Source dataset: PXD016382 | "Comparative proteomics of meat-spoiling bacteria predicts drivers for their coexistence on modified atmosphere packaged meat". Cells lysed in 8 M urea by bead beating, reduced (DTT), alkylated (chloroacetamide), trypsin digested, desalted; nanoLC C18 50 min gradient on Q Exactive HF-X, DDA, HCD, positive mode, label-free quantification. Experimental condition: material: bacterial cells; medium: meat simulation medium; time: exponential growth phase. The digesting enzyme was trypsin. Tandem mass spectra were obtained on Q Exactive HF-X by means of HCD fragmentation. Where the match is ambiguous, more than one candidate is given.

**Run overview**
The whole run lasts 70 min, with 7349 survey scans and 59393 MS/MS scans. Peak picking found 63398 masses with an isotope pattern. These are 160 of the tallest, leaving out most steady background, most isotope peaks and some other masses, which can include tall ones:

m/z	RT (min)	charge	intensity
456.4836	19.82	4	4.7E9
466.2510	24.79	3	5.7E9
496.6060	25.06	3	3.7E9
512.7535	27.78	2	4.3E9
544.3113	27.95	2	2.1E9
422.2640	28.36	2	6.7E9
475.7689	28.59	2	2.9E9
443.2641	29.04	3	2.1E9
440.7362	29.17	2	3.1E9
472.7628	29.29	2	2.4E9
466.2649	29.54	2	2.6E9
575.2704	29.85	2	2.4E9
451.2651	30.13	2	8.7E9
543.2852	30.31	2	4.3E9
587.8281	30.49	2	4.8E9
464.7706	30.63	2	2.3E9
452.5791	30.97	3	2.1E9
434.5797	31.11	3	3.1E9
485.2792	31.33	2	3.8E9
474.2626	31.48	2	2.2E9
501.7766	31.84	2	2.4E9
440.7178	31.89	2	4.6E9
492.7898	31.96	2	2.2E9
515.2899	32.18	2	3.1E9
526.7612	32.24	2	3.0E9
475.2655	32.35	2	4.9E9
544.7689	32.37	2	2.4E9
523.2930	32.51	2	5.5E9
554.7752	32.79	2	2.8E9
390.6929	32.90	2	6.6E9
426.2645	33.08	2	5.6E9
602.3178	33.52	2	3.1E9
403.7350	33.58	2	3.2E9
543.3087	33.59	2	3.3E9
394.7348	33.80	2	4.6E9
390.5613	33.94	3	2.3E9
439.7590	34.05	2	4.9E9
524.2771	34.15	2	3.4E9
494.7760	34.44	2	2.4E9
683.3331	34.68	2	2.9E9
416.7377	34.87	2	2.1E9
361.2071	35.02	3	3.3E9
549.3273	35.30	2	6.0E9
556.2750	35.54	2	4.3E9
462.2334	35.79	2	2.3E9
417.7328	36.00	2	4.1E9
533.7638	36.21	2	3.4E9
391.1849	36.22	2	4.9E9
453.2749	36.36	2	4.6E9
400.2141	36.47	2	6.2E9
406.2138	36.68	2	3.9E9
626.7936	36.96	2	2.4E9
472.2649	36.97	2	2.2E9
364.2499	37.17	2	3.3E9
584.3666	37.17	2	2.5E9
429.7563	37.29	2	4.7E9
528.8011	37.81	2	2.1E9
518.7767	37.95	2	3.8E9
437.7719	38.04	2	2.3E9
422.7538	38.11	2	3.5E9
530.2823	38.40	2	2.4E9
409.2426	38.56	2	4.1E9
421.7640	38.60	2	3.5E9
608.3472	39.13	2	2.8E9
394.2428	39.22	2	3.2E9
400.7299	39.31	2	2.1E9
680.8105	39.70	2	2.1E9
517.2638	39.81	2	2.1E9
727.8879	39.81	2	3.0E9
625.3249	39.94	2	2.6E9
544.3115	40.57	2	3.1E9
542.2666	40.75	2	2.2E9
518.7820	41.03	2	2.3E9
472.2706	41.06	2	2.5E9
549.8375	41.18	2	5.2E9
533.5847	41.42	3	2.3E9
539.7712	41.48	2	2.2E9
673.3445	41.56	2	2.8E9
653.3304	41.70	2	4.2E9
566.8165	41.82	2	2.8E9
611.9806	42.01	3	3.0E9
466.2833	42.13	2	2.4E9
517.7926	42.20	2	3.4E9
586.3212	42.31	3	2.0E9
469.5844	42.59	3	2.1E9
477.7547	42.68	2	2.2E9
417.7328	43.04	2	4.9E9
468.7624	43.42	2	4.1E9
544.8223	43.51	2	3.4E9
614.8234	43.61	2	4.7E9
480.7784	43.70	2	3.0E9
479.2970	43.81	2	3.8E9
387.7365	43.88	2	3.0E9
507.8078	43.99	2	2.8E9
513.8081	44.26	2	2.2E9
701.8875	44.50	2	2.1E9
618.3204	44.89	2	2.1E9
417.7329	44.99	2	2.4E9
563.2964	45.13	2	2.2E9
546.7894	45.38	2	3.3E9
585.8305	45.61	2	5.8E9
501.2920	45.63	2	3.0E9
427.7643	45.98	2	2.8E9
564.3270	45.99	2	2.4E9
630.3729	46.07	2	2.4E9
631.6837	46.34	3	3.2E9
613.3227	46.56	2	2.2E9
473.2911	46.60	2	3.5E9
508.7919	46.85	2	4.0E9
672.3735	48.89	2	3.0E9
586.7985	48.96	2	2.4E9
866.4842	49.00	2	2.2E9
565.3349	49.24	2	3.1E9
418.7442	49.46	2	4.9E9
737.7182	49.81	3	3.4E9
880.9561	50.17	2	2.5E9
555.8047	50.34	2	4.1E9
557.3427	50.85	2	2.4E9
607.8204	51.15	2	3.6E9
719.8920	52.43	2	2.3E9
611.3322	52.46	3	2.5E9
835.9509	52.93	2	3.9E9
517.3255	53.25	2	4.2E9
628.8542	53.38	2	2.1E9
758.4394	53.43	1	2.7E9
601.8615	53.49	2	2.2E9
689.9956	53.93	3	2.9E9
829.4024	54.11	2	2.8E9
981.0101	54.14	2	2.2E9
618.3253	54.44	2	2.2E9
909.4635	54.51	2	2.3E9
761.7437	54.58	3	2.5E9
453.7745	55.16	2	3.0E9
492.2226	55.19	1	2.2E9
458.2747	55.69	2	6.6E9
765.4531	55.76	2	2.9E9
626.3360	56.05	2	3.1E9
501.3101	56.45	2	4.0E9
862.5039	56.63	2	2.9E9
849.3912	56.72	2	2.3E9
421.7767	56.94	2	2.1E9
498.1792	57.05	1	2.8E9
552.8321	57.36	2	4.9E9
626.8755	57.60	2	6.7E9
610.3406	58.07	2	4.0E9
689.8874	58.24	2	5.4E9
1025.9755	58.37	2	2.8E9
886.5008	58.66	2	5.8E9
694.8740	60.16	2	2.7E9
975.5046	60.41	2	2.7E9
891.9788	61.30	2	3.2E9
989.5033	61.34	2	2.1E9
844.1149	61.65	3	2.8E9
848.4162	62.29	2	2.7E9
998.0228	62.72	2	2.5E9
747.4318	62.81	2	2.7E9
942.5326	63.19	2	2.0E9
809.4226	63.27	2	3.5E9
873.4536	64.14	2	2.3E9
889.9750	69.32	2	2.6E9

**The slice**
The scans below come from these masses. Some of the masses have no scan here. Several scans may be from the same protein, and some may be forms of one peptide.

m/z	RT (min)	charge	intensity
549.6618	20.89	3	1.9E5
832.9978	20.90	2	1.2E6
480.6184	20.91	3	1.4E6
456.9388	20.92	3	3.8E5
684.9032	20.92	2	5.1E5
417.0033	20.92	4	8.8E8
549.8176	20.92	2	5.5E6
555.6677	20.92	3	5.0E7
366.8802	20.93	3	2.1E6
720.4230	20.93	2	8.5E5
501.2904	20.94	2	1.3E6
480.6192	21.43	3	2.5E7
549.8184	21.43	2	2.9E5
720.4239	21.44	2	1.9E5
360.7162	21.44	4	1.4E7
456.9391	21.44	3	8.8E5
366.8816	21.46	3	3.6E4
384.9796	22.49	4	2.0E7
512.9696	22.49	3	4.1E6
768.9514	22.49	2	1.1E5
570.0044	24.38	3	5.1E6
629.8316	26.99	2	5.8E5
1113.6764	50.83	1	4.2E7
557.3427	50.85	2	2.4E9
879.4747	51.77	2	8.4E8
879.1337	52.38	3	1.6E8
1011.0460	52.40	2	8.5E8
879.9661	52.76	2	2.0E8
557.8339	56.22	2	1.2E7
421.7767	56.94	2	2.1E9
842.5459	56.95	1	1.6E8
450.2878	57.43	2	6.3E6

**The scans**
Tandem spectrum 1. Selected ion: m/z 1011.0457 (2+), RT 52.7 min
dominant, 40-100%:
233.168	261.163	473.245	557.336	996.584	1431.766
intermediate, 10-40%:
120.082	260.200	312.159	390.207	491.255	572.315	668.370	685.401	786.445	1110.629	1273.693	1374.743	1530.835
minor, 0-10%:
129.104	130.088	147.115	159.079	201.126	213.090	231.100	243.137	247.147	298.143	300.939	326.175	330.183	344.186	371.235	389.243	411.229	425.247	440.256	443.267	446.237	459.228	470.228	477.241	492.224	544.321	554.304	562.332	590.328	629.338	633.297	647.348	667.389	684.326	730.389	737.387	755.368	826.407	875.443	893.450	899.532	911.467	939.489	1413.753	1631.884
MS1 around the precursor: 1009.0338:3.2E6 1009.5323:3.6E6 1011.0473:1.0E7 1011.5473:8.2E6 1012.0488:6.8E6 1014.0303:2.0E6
Ion assignments: 147.115: y1, 260.200: y2, 389.243: y3, 557.336: y5, 685.401: y6, 786.445: y7, 899.532: y8, 996.584: y9, 1110.629: y10, 1273.693: y11, 1374.743: y12, 1431.766: y13, 1530.835: y14, 1631.884: y15, 261.163: b2, 390.207: b3, 491.255: b4, 590.328: b5, 647.348: b6, 911.467: b8, 129.104: y1-H2O, 130.088: y1-NH3, 371.235: y3-H2O, 667.389: y6-H2O, 668.370: y6-NH3, 1413.753: y13-H2O, 473.245: b4-H2O, 572.315: b5-H2O, 629.338: b6-H2O, 730.389: b7-H2O, 893.450: b8-H2O, 233.168: a2, 562.332: a5, 159.079: internal GT, 201.126: internal TV, 213.090: internal ET-H2O, 231.100: internal ET, 243.137: internal IE, 298.143: internal PAE, 326.175: internal IET-H2O, 344.186: internal IET, 411.229: internal PAEI, 440.256: internal PITQ, 120.082: Imm-F
Possible identities:
1) FIETVGTYNPITQPAEIK	99%

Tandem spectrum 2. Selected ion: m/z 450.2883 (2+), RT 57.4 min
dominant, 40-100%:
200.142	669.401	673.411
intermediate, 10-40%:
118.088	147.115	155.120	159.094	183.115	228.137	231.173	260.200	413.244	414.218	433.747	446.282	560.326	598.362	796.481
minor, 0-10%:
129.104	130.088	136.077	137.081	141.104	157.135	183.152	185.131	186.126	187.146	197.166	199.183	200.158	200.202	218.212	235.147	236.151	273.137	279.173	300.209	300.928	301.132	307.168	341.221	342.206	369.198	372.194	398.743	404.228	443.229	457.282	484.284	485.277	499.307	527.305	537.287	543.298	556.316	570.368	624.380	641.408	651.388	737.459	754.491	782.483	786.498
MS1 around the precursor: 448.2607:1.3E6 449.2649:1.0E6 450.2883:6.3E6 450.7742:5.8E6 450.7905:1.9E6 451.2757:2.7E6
Ion assignments: 118.088: y1, 231.173: y2, 372.194: b3, 485.277: b4, 598.362: b5, 669.401: b6, 782.483: b7, 651.388: b6-H2O, 457.282: a4, 570.368: a5, 641.408: a6, 754.491: a7, 342.206: internal DLL, 413.244: internal ADLL
Possible identities:
1) K[+57.0215]ADLLALV	40%
2) KAD[+57.0215]LLALV	30%
3) [+57.0215]-KADLLALV	20%
The site of the modification is ambiguous.

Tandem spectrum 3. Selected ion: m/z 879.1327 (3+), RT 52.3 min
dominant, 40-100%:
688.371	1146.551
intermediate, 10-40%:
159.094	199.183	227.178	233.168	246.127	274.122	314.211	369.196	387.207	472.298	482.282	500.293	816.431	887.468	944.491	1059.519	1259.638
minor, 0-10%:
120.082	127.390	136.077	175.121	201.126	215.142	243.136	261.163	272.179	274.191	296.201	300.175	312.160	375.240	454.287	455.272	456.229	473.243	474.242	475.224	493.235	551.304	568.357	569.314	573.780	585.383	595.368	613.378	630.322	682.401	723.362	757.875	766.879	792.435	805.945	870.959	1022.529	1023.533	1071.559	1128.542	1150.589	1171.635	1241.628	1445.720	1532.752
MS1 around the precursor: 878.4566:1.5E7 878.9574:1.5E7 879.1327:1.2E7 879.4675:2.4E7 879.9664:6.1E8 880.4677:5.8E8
Ion assignments: 1171.635: y10, 805.945: y14²⁺, 944.491: y16²⁺, 1023.533: y18²⁺, 261.163: b2, 473.243: b4-H2O, 233.168: a2, 120.082: Imm-F, 136.077: Imm-Y
Possible identities:
1) FIETVGTYNPITQPAEIKLDEEK	60%
2) other	40%
Apparently also in the isolation window: EISYIQTEGFAAGELK, 2+, precursor 878.45. Ions: 243.136: b2, 493.235: b4, 792.435: y8, 1022.529: y10, 1150.589: y11

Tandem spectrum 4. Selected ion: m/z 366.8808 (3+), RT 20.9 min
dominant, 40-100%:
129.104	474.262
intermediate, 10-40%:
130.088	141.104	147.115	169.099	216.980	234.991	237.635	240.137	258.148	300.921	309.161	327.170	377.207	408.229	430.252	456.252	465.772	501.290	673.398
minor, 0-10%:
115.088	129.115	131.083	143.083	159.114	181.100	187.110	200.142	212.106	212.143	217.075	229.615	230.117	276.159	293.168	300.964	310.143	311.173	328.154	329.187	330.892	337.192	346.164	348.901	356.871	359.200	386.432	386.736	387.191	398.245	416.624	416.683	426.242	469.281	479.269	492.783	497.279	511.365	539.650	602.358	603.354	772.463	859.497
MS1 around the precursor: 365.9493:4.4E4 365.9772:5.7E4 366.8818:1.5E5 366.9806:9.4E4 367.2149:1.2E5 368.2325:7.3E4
Ion assignments: 147.115: y1, 276.159: y2, 377.207: y3, 474.262: y4, 237.635: y4²⁺, 602.358: y5, 673.398: y6, 772.463: y7, 386.736: y7²⁺, 859.497: y8, 430.252: y8²⁺, 465.772: y9²⁺, 501.290: y10²⁺, 169.099: b2, 240.137: b3, 327.170: b4, 426.242: b5, 497.279: b6, 129.104: y1-H2O, 130.088: y1-NH3, 258.148: y2-H2O, 359.200: y3-H2O, 456.252: y4-H2O, 293.168: y5-NH3²⁺, 309.161: b4-H2O, 408.229: b5-H2O, 479.269: b6-H2O, 141.104: a2, 212.143: a3, 398.245: a5, 469.281: a6, 115.088: internal AA-CO, 143.083: internal AA, 159.114: internal SV-CO, 187.110: internal SV, 200.142: internal AK, 212.106: internal AAS-H2O, 230.117: internal AAS, 310.143: internal PTE-H2O, 328.154: internal PTE, 329.187: internal AASV
Possible identities:
1) PAASVAKPTEK	99%

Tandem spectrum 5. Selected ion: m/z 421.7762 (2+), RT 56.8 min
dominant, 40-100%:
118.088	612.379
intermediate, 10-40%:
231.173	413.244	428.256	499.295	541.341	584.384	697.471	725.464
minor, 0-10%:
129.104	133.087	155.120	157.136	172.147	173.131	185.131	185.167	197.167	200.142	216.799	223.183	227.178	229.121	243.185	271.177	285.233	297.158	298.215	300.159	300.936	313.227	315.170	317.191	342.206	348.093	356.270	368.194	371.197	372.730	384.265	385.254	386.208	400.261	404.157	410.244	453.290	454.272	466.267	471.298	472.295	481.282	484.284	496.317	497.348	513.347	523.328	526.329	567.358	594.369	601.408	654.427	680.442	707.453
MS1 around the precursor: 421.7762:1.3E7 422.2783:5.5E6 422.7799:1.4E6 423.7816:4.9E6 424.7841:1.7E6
Ion assignments: 118.088: y1, 231.173: y2, 200.142: b2, 315.170: b3, 428.256: b4, 541.341: b5, 271.177: b5²⁺, 612.379: b6, 725.464: b7, 297.158: b3-H2O, 410.244: b4-H2O, 523.328: b5-H2O, 594.369: b6-H2O, 707.453: b7-H2O, 172.147: a2, 400.261: a4, 513.347: a5, 584.384: a6, 697.471: a7, 157.136: internal LA-CO, 185.131: internal LA, 227.178: internal LL, 229.121: internal DL, 298.215: internal LLA, 300.159: internal ADL, 342.206: internal DLL, 413.244: internal ADLL
Possible identities:
1) KADLLALV	99%

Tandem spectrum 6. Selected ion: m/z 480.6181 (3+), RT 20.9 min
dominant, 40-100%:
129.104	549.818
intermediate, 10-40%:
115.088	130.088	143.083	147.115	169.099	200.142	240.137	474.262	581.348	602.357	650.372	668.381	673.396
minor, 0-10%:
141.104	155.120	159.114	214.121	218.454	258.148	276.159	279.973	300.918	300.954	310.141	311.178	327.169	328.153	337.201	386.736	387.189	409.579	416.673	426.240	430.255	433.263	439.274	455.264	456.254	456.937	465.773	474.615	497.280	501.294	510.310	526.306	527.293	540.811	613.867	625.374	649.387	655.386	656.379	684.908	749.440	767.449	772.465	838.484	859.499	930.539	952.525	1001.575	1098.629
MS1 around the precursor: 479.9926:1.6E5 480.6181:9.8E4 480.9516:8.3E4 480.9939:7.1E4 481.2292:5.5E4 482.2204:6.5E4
Against scan 4, this peptide measures about 341.21 Da heavier. Recurring here: that scan's y5, y6, y7, y7²⁺, y8, y8²⁺, y9²⁺ and y10²⁺. Shifted by that mass: scan 4's b2 to 510.310 (b6 here), b3 to 581.348 (b7 here), b4 to 668.381 (b8 here), b5 to 767.449 (b9 here), b6 to 838.484 (b10 here).
Ion assignments: 147.115: y1, 276.159: y2, 474.262: y4, 602.357: y5, 673.396: y6, 337.201: y6²⁺, 772.465: y7, 386.736: y7²⁺, 859.499: y8, 430.255: y8²⁺, 930.539: y9, 465.773: y9²⁺, 1001.575: y10, 501.294: y10²⁺, 1098.629: y11, 549.818: y11²⁺, 613.867: y12²⁺, 409.579: y12³⁺, 649.387: y13²⁺, 684.908: y14²⁺, 456.937: y14³⁺, 143.083: b2, 214.121: b3, 439.274: b5, 510.310: b6, 581.348: b7, 668.381: b8, 767.449: b9, 838.484: b10, 129.104: y1-H2O, 130.088: y1-NH3, 258.148: y2-H2O, 456.254: y4-H2O, 655.386: y6-H2O, 540.811: y11-H2O²⁺, 650.372: b8-H2O, 749.440: b9-H2O, 115.088: a2, 474.615: precursor-H2O³⁺, 141.104: internal PA-CO, 169.099: internal PA, 200.142: internal AK, 240.137: internal PAA, 310.141: internal PTE-H2O, 327.169: internal PAAS, 328.153: internal PTE, 426.240: internal PAASV, 497.280: internal PAASVA
Possible identities:
1) AAAKPAASVAKPTEK	99%

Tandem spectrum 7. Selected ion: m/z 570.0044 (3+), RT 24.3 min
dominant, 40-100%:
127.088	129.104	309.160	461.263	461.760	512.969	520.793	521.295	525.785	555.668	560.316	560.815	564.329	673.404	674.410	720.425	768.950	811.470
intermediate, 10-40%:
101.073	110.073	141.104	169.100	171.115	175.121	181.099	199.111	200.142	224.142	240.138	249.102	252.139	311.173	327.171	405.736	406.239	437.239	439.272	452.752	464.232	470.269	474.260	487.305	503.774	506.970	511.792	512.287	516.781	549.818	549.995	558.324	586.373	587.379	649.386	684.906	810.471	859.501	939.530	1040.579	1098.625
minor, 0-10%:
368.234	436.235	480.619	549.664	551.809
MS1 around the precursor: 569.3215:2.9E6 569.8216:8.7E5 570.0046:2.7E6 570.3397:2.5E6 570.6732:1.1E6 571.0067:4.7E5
Ion assignments: 474.260: y4, 859.501: y8, 1098.625: y11, 549.818: y11²⁺, 649.386: y13²⁺, 684.906: y14²⁺, 720.425: y15²⁺, 480.619: y15³⁺, 768.950: y16²⁺, 512.969: y16³⁺, 129.104: y1-H2O, 252.139: b2-NH3, 564.329: precursor-NH3³⁺
Possible identities:
1) K[+43.0058]PAAAKPAASVAKPTEK	25%
2) [+43.0058]-KPAAAKPAASVAKPTEK	10%
3) other	65%
The site of the modification is ambiguous.

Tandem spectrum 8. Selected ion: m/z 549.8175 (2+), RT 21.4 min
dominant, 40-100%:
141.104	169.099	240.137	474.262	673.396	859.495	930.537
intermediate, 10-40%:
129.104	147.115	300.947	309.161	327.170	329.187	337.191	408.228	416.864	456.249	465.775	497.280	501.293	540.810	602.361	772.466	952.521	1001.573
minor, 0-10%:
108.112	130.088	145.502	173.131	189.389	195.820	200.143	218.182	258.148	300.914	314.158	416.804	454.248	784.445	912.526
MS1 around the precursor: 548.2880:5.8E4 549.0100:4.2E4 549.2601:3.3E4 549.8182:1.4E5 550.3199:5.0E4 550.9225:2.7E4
Same neutral mass as scan 4, in a different charge state. Shared peaks include that scan's y1, y4, y5, y6, y7, y8, y9²⁺ and y10²⁺.
Ion assignments: 147.115: y1, 474.262: y4, 602.361: y5, 673.396: y6, 772.466: y7, 859.495: y8, 930.537: y9, 465.775: y9²⁺, 1001.573: y10, 501.293: y10²⁺, 169.099: b2, 240.137: b3, 327.170: b4, 497.280: b6, 952.521: b10, 129.104: y1-H2O, 130.088: y1-NH3, 258.148: y2-H2O, 456.249: y4-H2O, 912.526: y9-H2O, 309.161: b4-H2O, 408.228: b5-H2O, 141.104: a2, 540.810: precursor-H2O²⁺, 200.143: internal AK, 329.187: internal AASV
Possible identities:
1) PAASVAKPTEK	99%

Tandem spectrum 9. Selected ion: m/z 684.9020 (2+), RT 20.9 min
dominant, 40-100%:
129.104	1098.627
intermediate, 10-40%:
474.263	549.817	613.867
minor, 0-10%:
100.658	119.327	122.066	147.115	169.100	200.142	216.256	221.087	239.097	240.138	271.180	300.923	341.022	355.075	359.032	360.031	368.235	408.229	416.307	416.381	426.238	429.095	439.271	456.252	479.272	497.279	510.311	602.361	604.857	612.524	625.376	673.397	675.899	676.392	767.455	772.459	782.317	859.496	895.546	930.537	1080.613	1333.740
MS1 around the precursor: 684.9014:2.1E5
Against scan 6, the neutral mass is about 71.04 Da lighter. The two peak together, so the shorter may have broken off the longer in the ion source. The peaks in common include scan 6's y5, y6, y7, y8, y9, y11, y11²⁺ and y12²⁺. Moved by the same mass: scan 6's b5 to 368.235 (b4 here), b6 to 439.271 (b5 here), b7 to 510.311 (b6 here), b10 to 767.455 (b9 here).
Ion assignments: 147.115: y1, 474.263: y4, 602.361: y5, 673.397: y6, 772.459: y7, 859.496: y8, 930.537: y9, 1098.627: y11, 549.817: y11²⁺, 613.867: y12²⁺, 271.180: b3, 368.235: b4, 439.271: b5, 510.311: b6, 767.455: b9, 895.546: b10, 129.104: y1-H2O, 456.252: y4-H2O, 1080.613: y11-H2O, 604.857: y12-H2O²⁺, 675.899: precursor-H2O²⁺, 676.392: precursor-NH3²⁺, 169.100: internal PA, 200.142: internal AK, 240.138: internal PAA, 426.238: internal PAASV, 497.279: internal PAASVA
Possible identities:
1) AAKPAASVAKPTEK	99%

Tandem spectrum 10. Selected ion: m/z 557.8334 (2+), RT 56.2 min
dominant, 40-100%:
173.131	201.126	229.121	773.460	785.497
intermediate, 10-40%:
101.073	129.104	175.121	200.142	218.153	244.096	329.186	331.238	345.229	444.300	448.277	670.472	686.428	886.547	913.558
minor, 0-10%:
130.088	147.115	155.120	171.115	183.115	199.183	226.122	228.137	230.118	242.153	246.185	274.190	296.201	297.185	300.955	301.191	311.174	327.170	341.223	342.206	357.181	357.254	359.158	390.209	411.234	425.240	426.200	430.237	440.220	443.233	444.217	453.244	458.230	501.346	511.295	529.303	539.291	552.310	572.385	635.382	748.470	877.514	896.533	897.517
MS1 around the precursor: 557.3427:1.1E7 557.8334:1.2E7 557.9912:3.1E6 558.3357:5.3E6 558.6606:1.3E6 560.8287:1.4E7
Ion assignments: 147.115: y1, 218.153: y2, 331.238: y3, 501.346: y5, 572.385: y6, 686.428: y7, 773.460: y8, 886.547: y9, 229.121: b2, 342.206: b3, 897.517: b9, 129.104: y1-H2O, 130.088: y1-NH3, 200.142: y2-H2O, 201.126: a2, 242.153: internal AGI
Possible identities:
1) N[+0.9840]LLSNAGILAK	98%

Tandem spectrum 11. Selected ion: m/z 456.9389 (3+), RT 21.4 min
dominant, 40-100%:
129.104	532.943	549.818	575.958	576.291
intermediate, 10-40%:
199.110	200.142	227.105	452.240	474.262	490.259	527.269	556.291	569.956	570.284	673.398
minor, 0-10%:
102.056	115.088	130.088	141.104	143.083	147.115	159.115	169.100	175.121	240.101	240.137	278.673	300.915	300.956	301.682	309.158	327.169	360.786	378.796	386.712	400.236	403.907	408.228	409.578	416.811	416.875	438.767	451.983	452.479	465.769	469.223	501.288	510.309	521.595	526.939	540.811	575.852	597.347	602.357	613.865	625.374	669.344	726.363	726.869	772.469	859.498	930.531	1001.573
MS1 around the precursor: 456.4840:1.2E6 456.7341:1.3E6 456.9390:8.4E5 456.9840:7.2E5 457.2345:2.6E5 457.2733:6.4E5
Same neutral mass as scan 9, at another charge. Recurring here: scan 9's y4, y5, y6, y7, y8, y9, y11²⁺ and y12²⁺.
Ion assignments: 147.115: y1, 474.262: y4, 602.357: y5, 301.682: y5²⁺, 673.398: y6, 772.469: y7, 859.498: y8, 930.531: y9, 465.769: y9²⁺, 1001.573: y10, 501.288: y10²⁺, 549.818: y11²⁺, 613.865: y12²⁺, 409.578: y12³⁺, 143.083: b2, 510.309: b6, 597.347: b7, 129.104: y1-H2O, 130.088: y1-NH3, 540.811: y11-H2O²⁺, 115.088: a2, 240.137: internal PAA, 327.169: internal PAAS, 102.056: Imm-E
Possible identities:
1) AAKPAASVAKPTEK	99%

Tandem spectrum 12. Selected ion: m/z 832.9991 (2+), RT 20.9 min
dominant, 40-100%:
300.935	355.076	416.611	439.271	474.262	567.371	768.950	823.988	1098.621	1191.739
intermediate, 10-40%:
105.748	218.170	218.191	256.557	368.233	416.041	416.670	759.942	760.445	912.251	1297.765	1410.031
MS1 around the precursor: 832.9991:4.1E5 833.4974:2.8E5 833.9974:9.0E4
Against scan 6, the neutral mass is about 225.15 Da heavier. The two peak together, so the shorter may have broken off the longer in the ion source. The peaks in common include that scan's y4 and y11. Moved by the same mass: that scan's b2 to 368.233 (b4 here), b3 to 439.271 (b5 here).
Ion assignments: 474.262: y4, 1098.621: y11, 1297.765: y13, 768.950: y16²⁺, 368.233: b4, 439.271: b5, 567.371: b6, 1191.739: b13, 759.942: b16²⁺, 760.445: y16-NH3²⁺, 823.988: precursor-H2O²⁺
Possible identities:
1) KPAAAKPAASVAKPTEK	90%

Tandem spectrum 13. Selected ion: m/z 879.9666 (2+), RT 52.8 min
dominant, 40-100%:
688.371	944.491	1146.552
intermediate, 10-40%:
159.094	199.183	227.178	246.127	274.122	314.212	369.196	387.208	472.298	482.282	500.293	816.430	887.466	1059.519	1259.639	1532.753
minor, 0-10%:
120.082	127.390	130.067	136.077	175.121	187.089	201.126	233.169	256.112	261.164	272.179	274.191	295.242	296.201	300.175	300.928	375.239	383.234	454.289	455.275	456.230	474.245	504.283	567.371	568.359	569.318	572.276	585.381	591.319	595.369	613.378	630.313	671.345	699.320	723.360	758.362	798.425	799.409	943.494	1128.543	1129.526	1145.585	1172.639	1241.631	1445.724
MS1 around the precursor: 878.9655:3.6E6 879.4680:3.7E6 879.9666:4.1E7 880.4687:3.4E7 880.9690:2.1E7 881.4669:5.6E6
Ion assignments: 175.121: y1, 274.191: y2, 375.239: y3, 504.283: y4, 591.319: y5, 688.371: y6, 816.430: y7, 887.466: y8, 944.491: y9, 1059.519: y10, 1146.552: y11, 1259.639: y12, 1445.724: y13, 723.360: y13²⁺, 1532.753: y14, 227.178: b2, 314.212: b3, 500.293: b4, 613.378: b5, 943.494: b9, 671.345: y6-NH3, 798.425: y7-H2O, 799.409: y7-NH3, 1128.543: y11-H2O, 1129.526: y11-NH3, 1241.631: y12-H2O, 758.362: y14-NH3²⁺, 296.201: b3-H2O, 482.282: b4-H2O, 595.369: b5-H2O, 199.183: a2, 472.298: a4, 585.381: a5, 201.126: internal LS, 246.127: internal SW-CO, 256.112: internal SW-H2O, 272.179: internal WL-CO, 274.122: internal SW, 300.175: internal WL, 369.196: internal LSW-H2O, 387.208: internal LSW, 159.094: Imm-W
Possible identities:
1) ILSWLSN[+0.9840]GAQPSETVR	99%

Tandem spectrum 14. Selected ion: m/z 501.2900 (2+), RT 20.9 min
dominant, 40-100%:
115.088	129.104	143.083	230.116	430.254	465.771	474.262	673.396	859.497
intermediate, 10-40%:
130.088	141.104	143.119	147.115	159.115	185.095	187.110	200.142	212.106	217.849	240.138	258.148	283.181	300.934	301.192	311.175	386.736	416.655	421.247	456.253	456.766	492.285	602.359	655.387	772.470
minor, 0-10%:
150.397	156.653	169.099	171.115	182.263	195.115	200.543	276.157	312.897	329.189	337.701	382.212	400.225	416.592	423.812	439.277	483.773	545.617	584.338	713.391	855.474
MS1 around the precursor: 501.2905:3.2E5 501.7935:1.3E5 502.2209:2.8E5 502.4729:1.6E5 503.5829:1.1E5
Compared with scan 8, this peptide measures about 97.05 Da lighter. Shared peaks include that scan's y1, y4, y5, y6, y7, y8 and y9²⁺. Shifted by that mass: scan 8's b3 to 143.083 (b2 here), b4 to 230.116 (b3 here), b6 to 400.225 (b5 here), b10 to 855.474 (b9 here).
Ion assignments: 147.115: y1, 276.157: y2, 474.262: y4, 602.359: y5, 673.396: y6, 772.470: y7, 386.736: y7²⁺, 859.497: y8, 430.254: y8²⁺, 465.771: y9²⁺, 143.083: b2, 230.116: b3, 329.189: b4, 400.225: b5, 855.474: b9, 129.104: y1-H2O, 130.088: y1-NH3, 258.148: y2-H2O, 456.253: y4-H2O, 655.387: y6-H2O, 421.247: y8-H2O²⁺, 456.766: y9-H2O²⁺, 212.106: b3-H2O, 311.175: b4-H2O, 382.212: b5-H2O, 115.088: a2, 301.192: a4, 492.285: precursor-H2O²⁺, 143.119: internal VA-CO, 159.115: internal SV-CO, 169.099: internal SV-H2O, 171.115: internal VA, 187.110: internal SV, 200.142: internal AK
Possible identities:
1) AASVAKPTEK	99%

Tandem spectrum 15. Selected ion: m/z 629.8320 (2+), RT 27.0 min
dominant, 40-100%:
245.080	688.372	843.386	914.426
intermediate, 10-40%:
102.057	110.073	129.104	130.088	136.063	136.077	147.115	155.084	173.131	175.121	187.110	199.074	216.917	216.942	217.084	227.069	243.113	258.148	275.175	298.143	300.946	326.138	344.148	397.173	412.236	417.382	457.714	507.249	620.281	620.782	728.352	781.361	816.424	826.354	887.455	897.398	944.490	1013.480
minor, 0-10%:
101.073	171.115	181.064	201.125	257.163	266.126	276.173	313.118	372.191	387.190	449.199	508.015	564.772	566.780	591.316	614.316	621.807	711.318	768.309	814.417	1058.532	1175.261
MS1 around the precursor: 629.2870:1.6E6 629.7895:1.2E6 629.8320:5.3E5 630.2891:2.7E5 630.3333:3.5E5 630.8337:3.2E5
Compared with scan 13, this peptide measures about 500.27 Da lighter. Recurring here: scan 13's y1, y5, y6, y7, y8 and y9.
Ion assignments: 175.121: y1, 591.316: y5, 688.372: y6, 816.424: y7, 887.455: y8, 944.490: y9, 1058.532: y10, 201.125: b2, 372.191: b4, 257.163: y2-NH3, 564.772: y11-NH3²⁺, 298.143: b3-NH3, 173.131: a2, 243.113: internal NGA, 101.073: Imm-Q, 102.057: Imm-E
Possible identities:
1) LSNGAQPSETVR	99%

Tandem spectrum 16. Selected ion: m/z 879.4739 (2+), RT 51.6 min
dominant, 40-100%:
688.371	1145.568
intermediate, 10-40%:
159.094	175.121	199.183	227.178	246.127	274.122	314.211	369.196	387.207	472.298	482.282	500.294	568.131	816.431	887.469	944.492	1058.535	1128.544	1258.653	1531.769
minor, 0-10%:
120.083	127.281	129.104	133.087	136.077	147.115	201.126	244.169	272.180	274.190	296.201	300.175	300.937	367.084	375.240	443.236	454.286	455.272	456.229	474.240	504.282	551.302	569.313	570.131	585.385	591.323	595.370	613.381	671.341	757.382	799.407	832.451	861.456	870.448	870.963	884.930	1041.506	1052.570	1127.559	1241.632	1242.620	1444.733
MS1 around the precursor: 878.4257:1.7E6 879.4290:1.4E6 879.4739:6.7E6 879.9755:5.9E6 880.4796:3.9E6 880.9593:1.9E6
Against scan 13, the neutral mass is about 0.99 Da lighter. The peaks in common include that scan's y2, y3, y4, y5, y6, y7, y8 and y9. Moved by the same mass: that scan's y10 to 1058.535, y11 to 1145.568, y12 to 1258.653, y13 to 1444.733, y14 to 1531.769.
Ion assignments: 175.121: y1, 274.190: y2, 375.240: y3, 504.282: y4, 591.323: y5, 688.371: y6, 816.431: y7, 887.469: y8, 944.492: y9, 1058.535: y10, 1145.568: y11, 1258.653: y12, 1444.733: y13, 1531.769: y14, 227.178: b2, 314.211: b3, 500.294: b4, 613.381: b5, 671.341: y6-NH3, 799.407: y7-NH3, 870.448: y8-NH3, 1041.506: y10-NH3, 1127.559: y11-H2O, 1128.544: y11-NH3, 1241.632: y12-NH3, 757.382: y14-H2O²⁺, 296.201: b3-H2O, 482.282: b4-H2O, 595.370: b5-H2O, 1052.570: b10-H2O, 199.183: a2, 472.298: a4, 585.385: a5, 870.963: precursor-NH3²⁺, 201.126: internal LS, 246.127: internal SW-CO, 272.180: internal WL-CO, 274.122: internal SW, 300.175: internal WL, 369.196: internal LSW-H2O, 387.207: internal LSW, 474.240: internal SWLS, 159.094: Imm-W
Possible identities:
1) ILSWLSNGAQPSETVR	99%

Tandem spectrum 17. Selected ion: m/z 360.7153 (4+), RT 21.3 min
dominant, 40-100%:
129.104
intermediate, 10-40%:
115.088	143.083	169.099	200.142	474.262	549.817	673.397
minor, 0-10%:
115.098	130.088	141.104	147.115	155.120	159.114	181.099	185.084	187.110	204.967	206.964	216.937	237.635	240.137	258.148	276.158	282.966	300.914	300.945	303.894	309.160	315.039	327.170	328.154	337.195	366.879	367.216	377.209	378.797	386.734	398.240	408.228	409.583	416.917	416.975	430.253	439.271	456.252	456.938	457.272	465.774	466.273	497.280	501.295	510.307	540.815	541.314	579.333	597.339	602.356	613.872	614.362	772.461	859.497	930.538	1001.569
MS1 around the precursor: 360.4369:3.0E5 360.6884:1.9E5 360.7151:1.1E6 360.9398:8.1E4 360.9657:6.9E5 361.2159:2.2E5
Same neutral mass as scan 6, at another charge and at about the same time. Recurring here: that scan's y9, y9²⁺, y10, y10²⁺, y11²⁺, y12²⁺, y12³⁺ and y14³⁺.
Ion assignments: 147.115: y1, 276.158: y2, 377.209: y3, 474.262: y4, 237.635: y4²⁺, 602.356: y5, 673.397: y6, 337.195: y6²⁺, 772.461: y7, 386.734: y7²⁺, 859.497: y8, 430.253: y8²⁺, 930.538: y9, 465.774: y9²⁺, 1001.569: y10, 501.295: y10²⁺, 549.817: y11²⁺, 366.879: y11³⁺, 613.872: y12²⁺, 409.583: y12³⁺, 456.938: y14³⁺, 143.083: b2, 439.271: b5, 510.307: b6, 129.104: y1-H2O, 130.088: y1-NH3, 258.148: y2-H2O, 456.252: y4-H2O, 540.815: y11-H2O²⁺, 115.088: a2, 141.104: internal PA-CO, 159.114: internal SV-CO, 169.099: internal PA, 187.110: internal SV, 200.142: internal AK, 240.137: internal PAA, 327.170: internal PAAS, 328.154: internal PTE, 497.280: internal PAASVA, 457.272: y14³⁺ isotope, 541.314: y11-H2O²⁺ isotope
Possible identities:
1) AAAKPAASVAKPTEK	99%

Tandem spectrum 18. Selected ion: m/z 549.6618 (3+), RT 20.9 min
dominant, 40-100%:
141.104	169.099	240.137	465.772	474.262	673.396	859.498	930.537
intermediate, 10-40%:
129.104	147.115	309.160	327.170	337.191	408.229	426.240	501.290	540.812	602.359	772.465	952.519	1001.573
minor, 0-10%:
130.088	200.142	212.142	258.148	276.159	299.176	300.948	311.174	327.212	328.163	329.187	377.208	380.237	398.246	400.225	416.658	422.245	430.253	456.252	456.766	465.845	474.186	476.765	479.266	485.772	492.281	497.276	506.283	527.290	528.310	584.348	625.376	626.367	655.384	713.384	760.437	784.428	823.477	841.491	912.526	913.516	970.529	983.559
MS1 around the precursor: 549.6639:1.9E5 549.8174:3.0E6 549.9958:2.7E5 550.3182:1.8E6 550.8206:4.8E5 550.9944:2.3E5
Ion assignments: no ion series assigned
Possible identities: not identified

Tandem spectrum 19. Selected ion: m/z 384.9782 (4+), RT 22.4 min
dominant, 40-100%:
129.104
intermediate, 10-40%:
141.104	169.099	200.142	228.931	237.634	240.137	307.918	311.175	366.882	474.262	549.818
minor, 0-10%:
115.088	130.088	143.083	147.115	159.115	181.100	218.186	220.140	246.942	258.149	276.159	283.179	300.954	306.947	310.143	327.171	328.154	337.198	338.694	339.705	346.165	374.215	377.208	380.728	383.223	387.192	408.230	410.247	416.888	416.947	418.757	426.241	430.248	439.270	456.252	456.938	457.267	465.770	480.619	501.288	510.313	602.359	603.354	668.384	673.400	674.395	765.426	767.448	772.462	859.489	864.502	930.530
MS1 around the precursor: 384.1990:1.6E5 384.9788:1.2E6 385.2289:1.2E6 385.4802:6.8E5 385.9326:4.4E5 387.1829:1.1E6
Against scan 6, the neutral mass is about 97.05 Da heavier. Shared peaks include that scan's y7, y8, y8²⁺, y9, y9²⁺, y10²⁺, y11²⁺ and y14³⁺. Shifted by that mass: scan 6's b2 to 240.137 (b3 here), b3 to 311.175 (b4 here), b8 to 765.426 (b9 here), b9 to 864.502 (b10 here).
Ion assignments: 147.115: y1, 276.159: y2, 377.208: y3, 474.262: y4, 237.634: y4²⁺, 602.359: y5, 673.400: y6, 337.198: y6²⁺, 772.462: y7, 859.489: y8, 430.248: y8²⁺, 930.530: y9, 465.770: y9²⁺, 501.288: y10²⁺, 549.818: y11²⁺, 366.882: y11³⁺, 456.938: y14³⁺, 480.619: y15³⁺, 169.099: b2, 240.137: b3, 311.175: b4, 439.270: b5, 220.140: b5²⁺, 339.705: b8²⁺, 765.426: b9, 383.223: b9²⁺, 864.502: b10, 129.104: y1-H2O, 130.088: y1-NH3, 258.149: y2-H2O, 456.252: y4-H2O, 374.215: b9-H2O²⁺, 141.104: a2, 283.179: a4, 380.728: precursor-NH3⁴⁺, 115.088: internal AA-CO, 143.083: internal AA, 200.142: internal AK, 310.143: internal PTE-H2O, 327.171: internal PAAS, 328.154: internal PTE, 426.241: internal PAASV
Possible identities:
1) PAAAKPAASVAKPTEK	99%

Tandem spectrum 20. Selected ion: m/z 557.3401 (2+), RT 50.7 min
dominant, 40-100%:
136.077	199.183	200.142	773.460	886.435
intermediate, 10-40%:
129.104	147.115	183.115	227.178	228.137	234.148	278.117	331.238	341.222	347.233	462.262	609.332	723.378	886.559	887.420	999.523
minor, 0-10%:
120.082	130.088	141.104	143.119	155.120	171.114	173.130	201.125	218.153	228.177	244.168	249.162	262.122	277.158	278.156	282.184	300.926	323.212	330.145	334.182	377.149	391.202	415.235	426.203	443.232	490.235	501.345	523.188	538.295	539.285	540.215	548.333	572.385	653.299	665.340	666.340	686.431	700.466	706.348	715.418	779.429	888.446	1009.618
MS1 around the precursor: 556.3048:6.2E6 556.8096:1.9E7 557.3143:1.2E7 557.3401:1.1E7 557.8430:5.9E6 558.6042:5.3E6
Against scan 10, the neutral mass is about 0.99 Da lighter. Shared peaks include that scan's y1, y2, y3, y5, y6, y7 and y8. Shifted by that mass: that scan's b2 to 228.137, b3 to 341.222.
Ion assignments: 147.115: y1, 218.153: y2, 331.238: y3, 501.345: y5, 572.385: y6, 686.431: y7, 773.460: y8, 228.137: b2, 341.222: b3, 129.104: y1-H2O, 130.088: y1-NH3, 201.125: y2-NH3, 323.212: b3-H2O, 200.142: a2, 548.333: precursor-H2O²⁺, 330.145: internal SNAG
Possible identities:
1) NLLSNAGILAK	99%
Apparently also in the isolation window: ILYNFDLSK, 2+, precursor 556.81. Ions: 227.178: b2, 234.148: y2, 347.233: y3, 462.262: y4, 609.332: y5, 723.378: y6, 999.523: y8

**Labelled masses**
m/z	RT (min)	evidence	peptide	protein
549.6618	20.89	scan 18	unassigned	-
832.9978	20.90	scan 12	KPAAAKPAASVAKPTEK	rpsP
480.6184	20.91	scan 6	AAAKPAASVAKPTEK	rpsP
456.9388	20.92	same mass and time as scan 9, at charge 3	AAKPAASVAKPTEK	rpsP
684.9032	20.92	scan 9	AAKPAASVAKPTEK	rpsP
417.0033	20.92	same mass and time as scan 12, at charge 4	KPAAAKPAASVAKPTEK	rpsP
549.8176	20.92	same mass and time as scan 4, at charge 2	PAASVAKPTEK	rpsP
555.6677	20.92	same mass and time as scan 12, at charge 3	KPAAAKPAASVAKPTEK	rpsP
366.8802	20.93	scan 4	PAASVAKPTEK	rpsP
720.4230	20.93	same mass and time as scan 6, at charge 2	AAAKPAASVAKPTEK	rpsP
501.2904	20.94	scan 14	AASVAKPTEK	rpsP
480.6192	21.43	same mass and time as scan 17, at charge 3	AAAKPAASVAKPTEK	rpsP
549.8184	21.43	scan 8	PAASVAKPTEK	rpsP
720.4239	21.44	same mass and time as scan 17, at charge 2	AAAKPAASVAKPTEK	rpsP
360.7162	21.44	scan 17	AAAKPAASVAKPTEK	rpsP
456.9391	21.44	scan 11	AAKPAASVAKPTEK	rpsP
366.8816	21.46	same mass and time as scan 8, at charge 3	PAASVAKPTEK	rpsP
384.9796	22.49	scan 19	PAAAKPAASVAKPTEK	rpsP
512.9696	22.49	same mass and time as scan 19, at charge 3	PAAAKPAASVAKPTEK	rpsP
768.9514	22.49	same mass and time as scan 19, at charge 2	PAAAKPAASVAKPTEK	rpsP
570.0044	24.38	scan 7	K[+43.0058]PAAAKPAASVAKPTEK (only a guess)	rpsP, if the peptide is right
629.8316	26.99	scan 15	LSNGAQPSETVR	rpsP
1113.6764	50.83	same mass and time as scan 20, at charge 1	NLLSNAGILAK	rpsP
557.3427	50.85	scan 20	NLLSNAGILAK	rpsP
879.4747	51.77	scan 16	ILSWLSNGAQPSETVR	rpsP
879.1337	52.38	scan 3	FIETVGTYNPITQPAEIKLDEEK (uncertain)	rpsP, if the peptide is right
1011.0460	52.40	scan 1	FIETVGTYNPITQPAEIK	rpsP
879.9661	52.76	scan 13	ILSWLSN[+0.9840]GAQPSETVR	rpsP
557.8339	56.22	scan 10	N[+0.9840]LLSNAGILAK	rpsP
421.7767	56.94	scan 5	KADLLALV	rpsP
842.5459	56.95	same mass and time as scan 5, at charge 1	KADLLALV	rpsP
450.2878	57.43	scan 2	K[+57.0215]ADLLALV (site uncertain)	rpsP

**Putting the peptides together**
- Scans 1, 2, 4, 5, 6, 8, 9, 10, 11, 12, 13, 14, 15, 16, 17, 19 and 20: 11 peptides of Small ribosomal subunit protein bS16 (rpsP, A0A9Q3XUV9). These scans cover residues 33-50, 56-82, 91-107 and 130-137 of its 137 residues. Scans 3 and 7 may belong here too.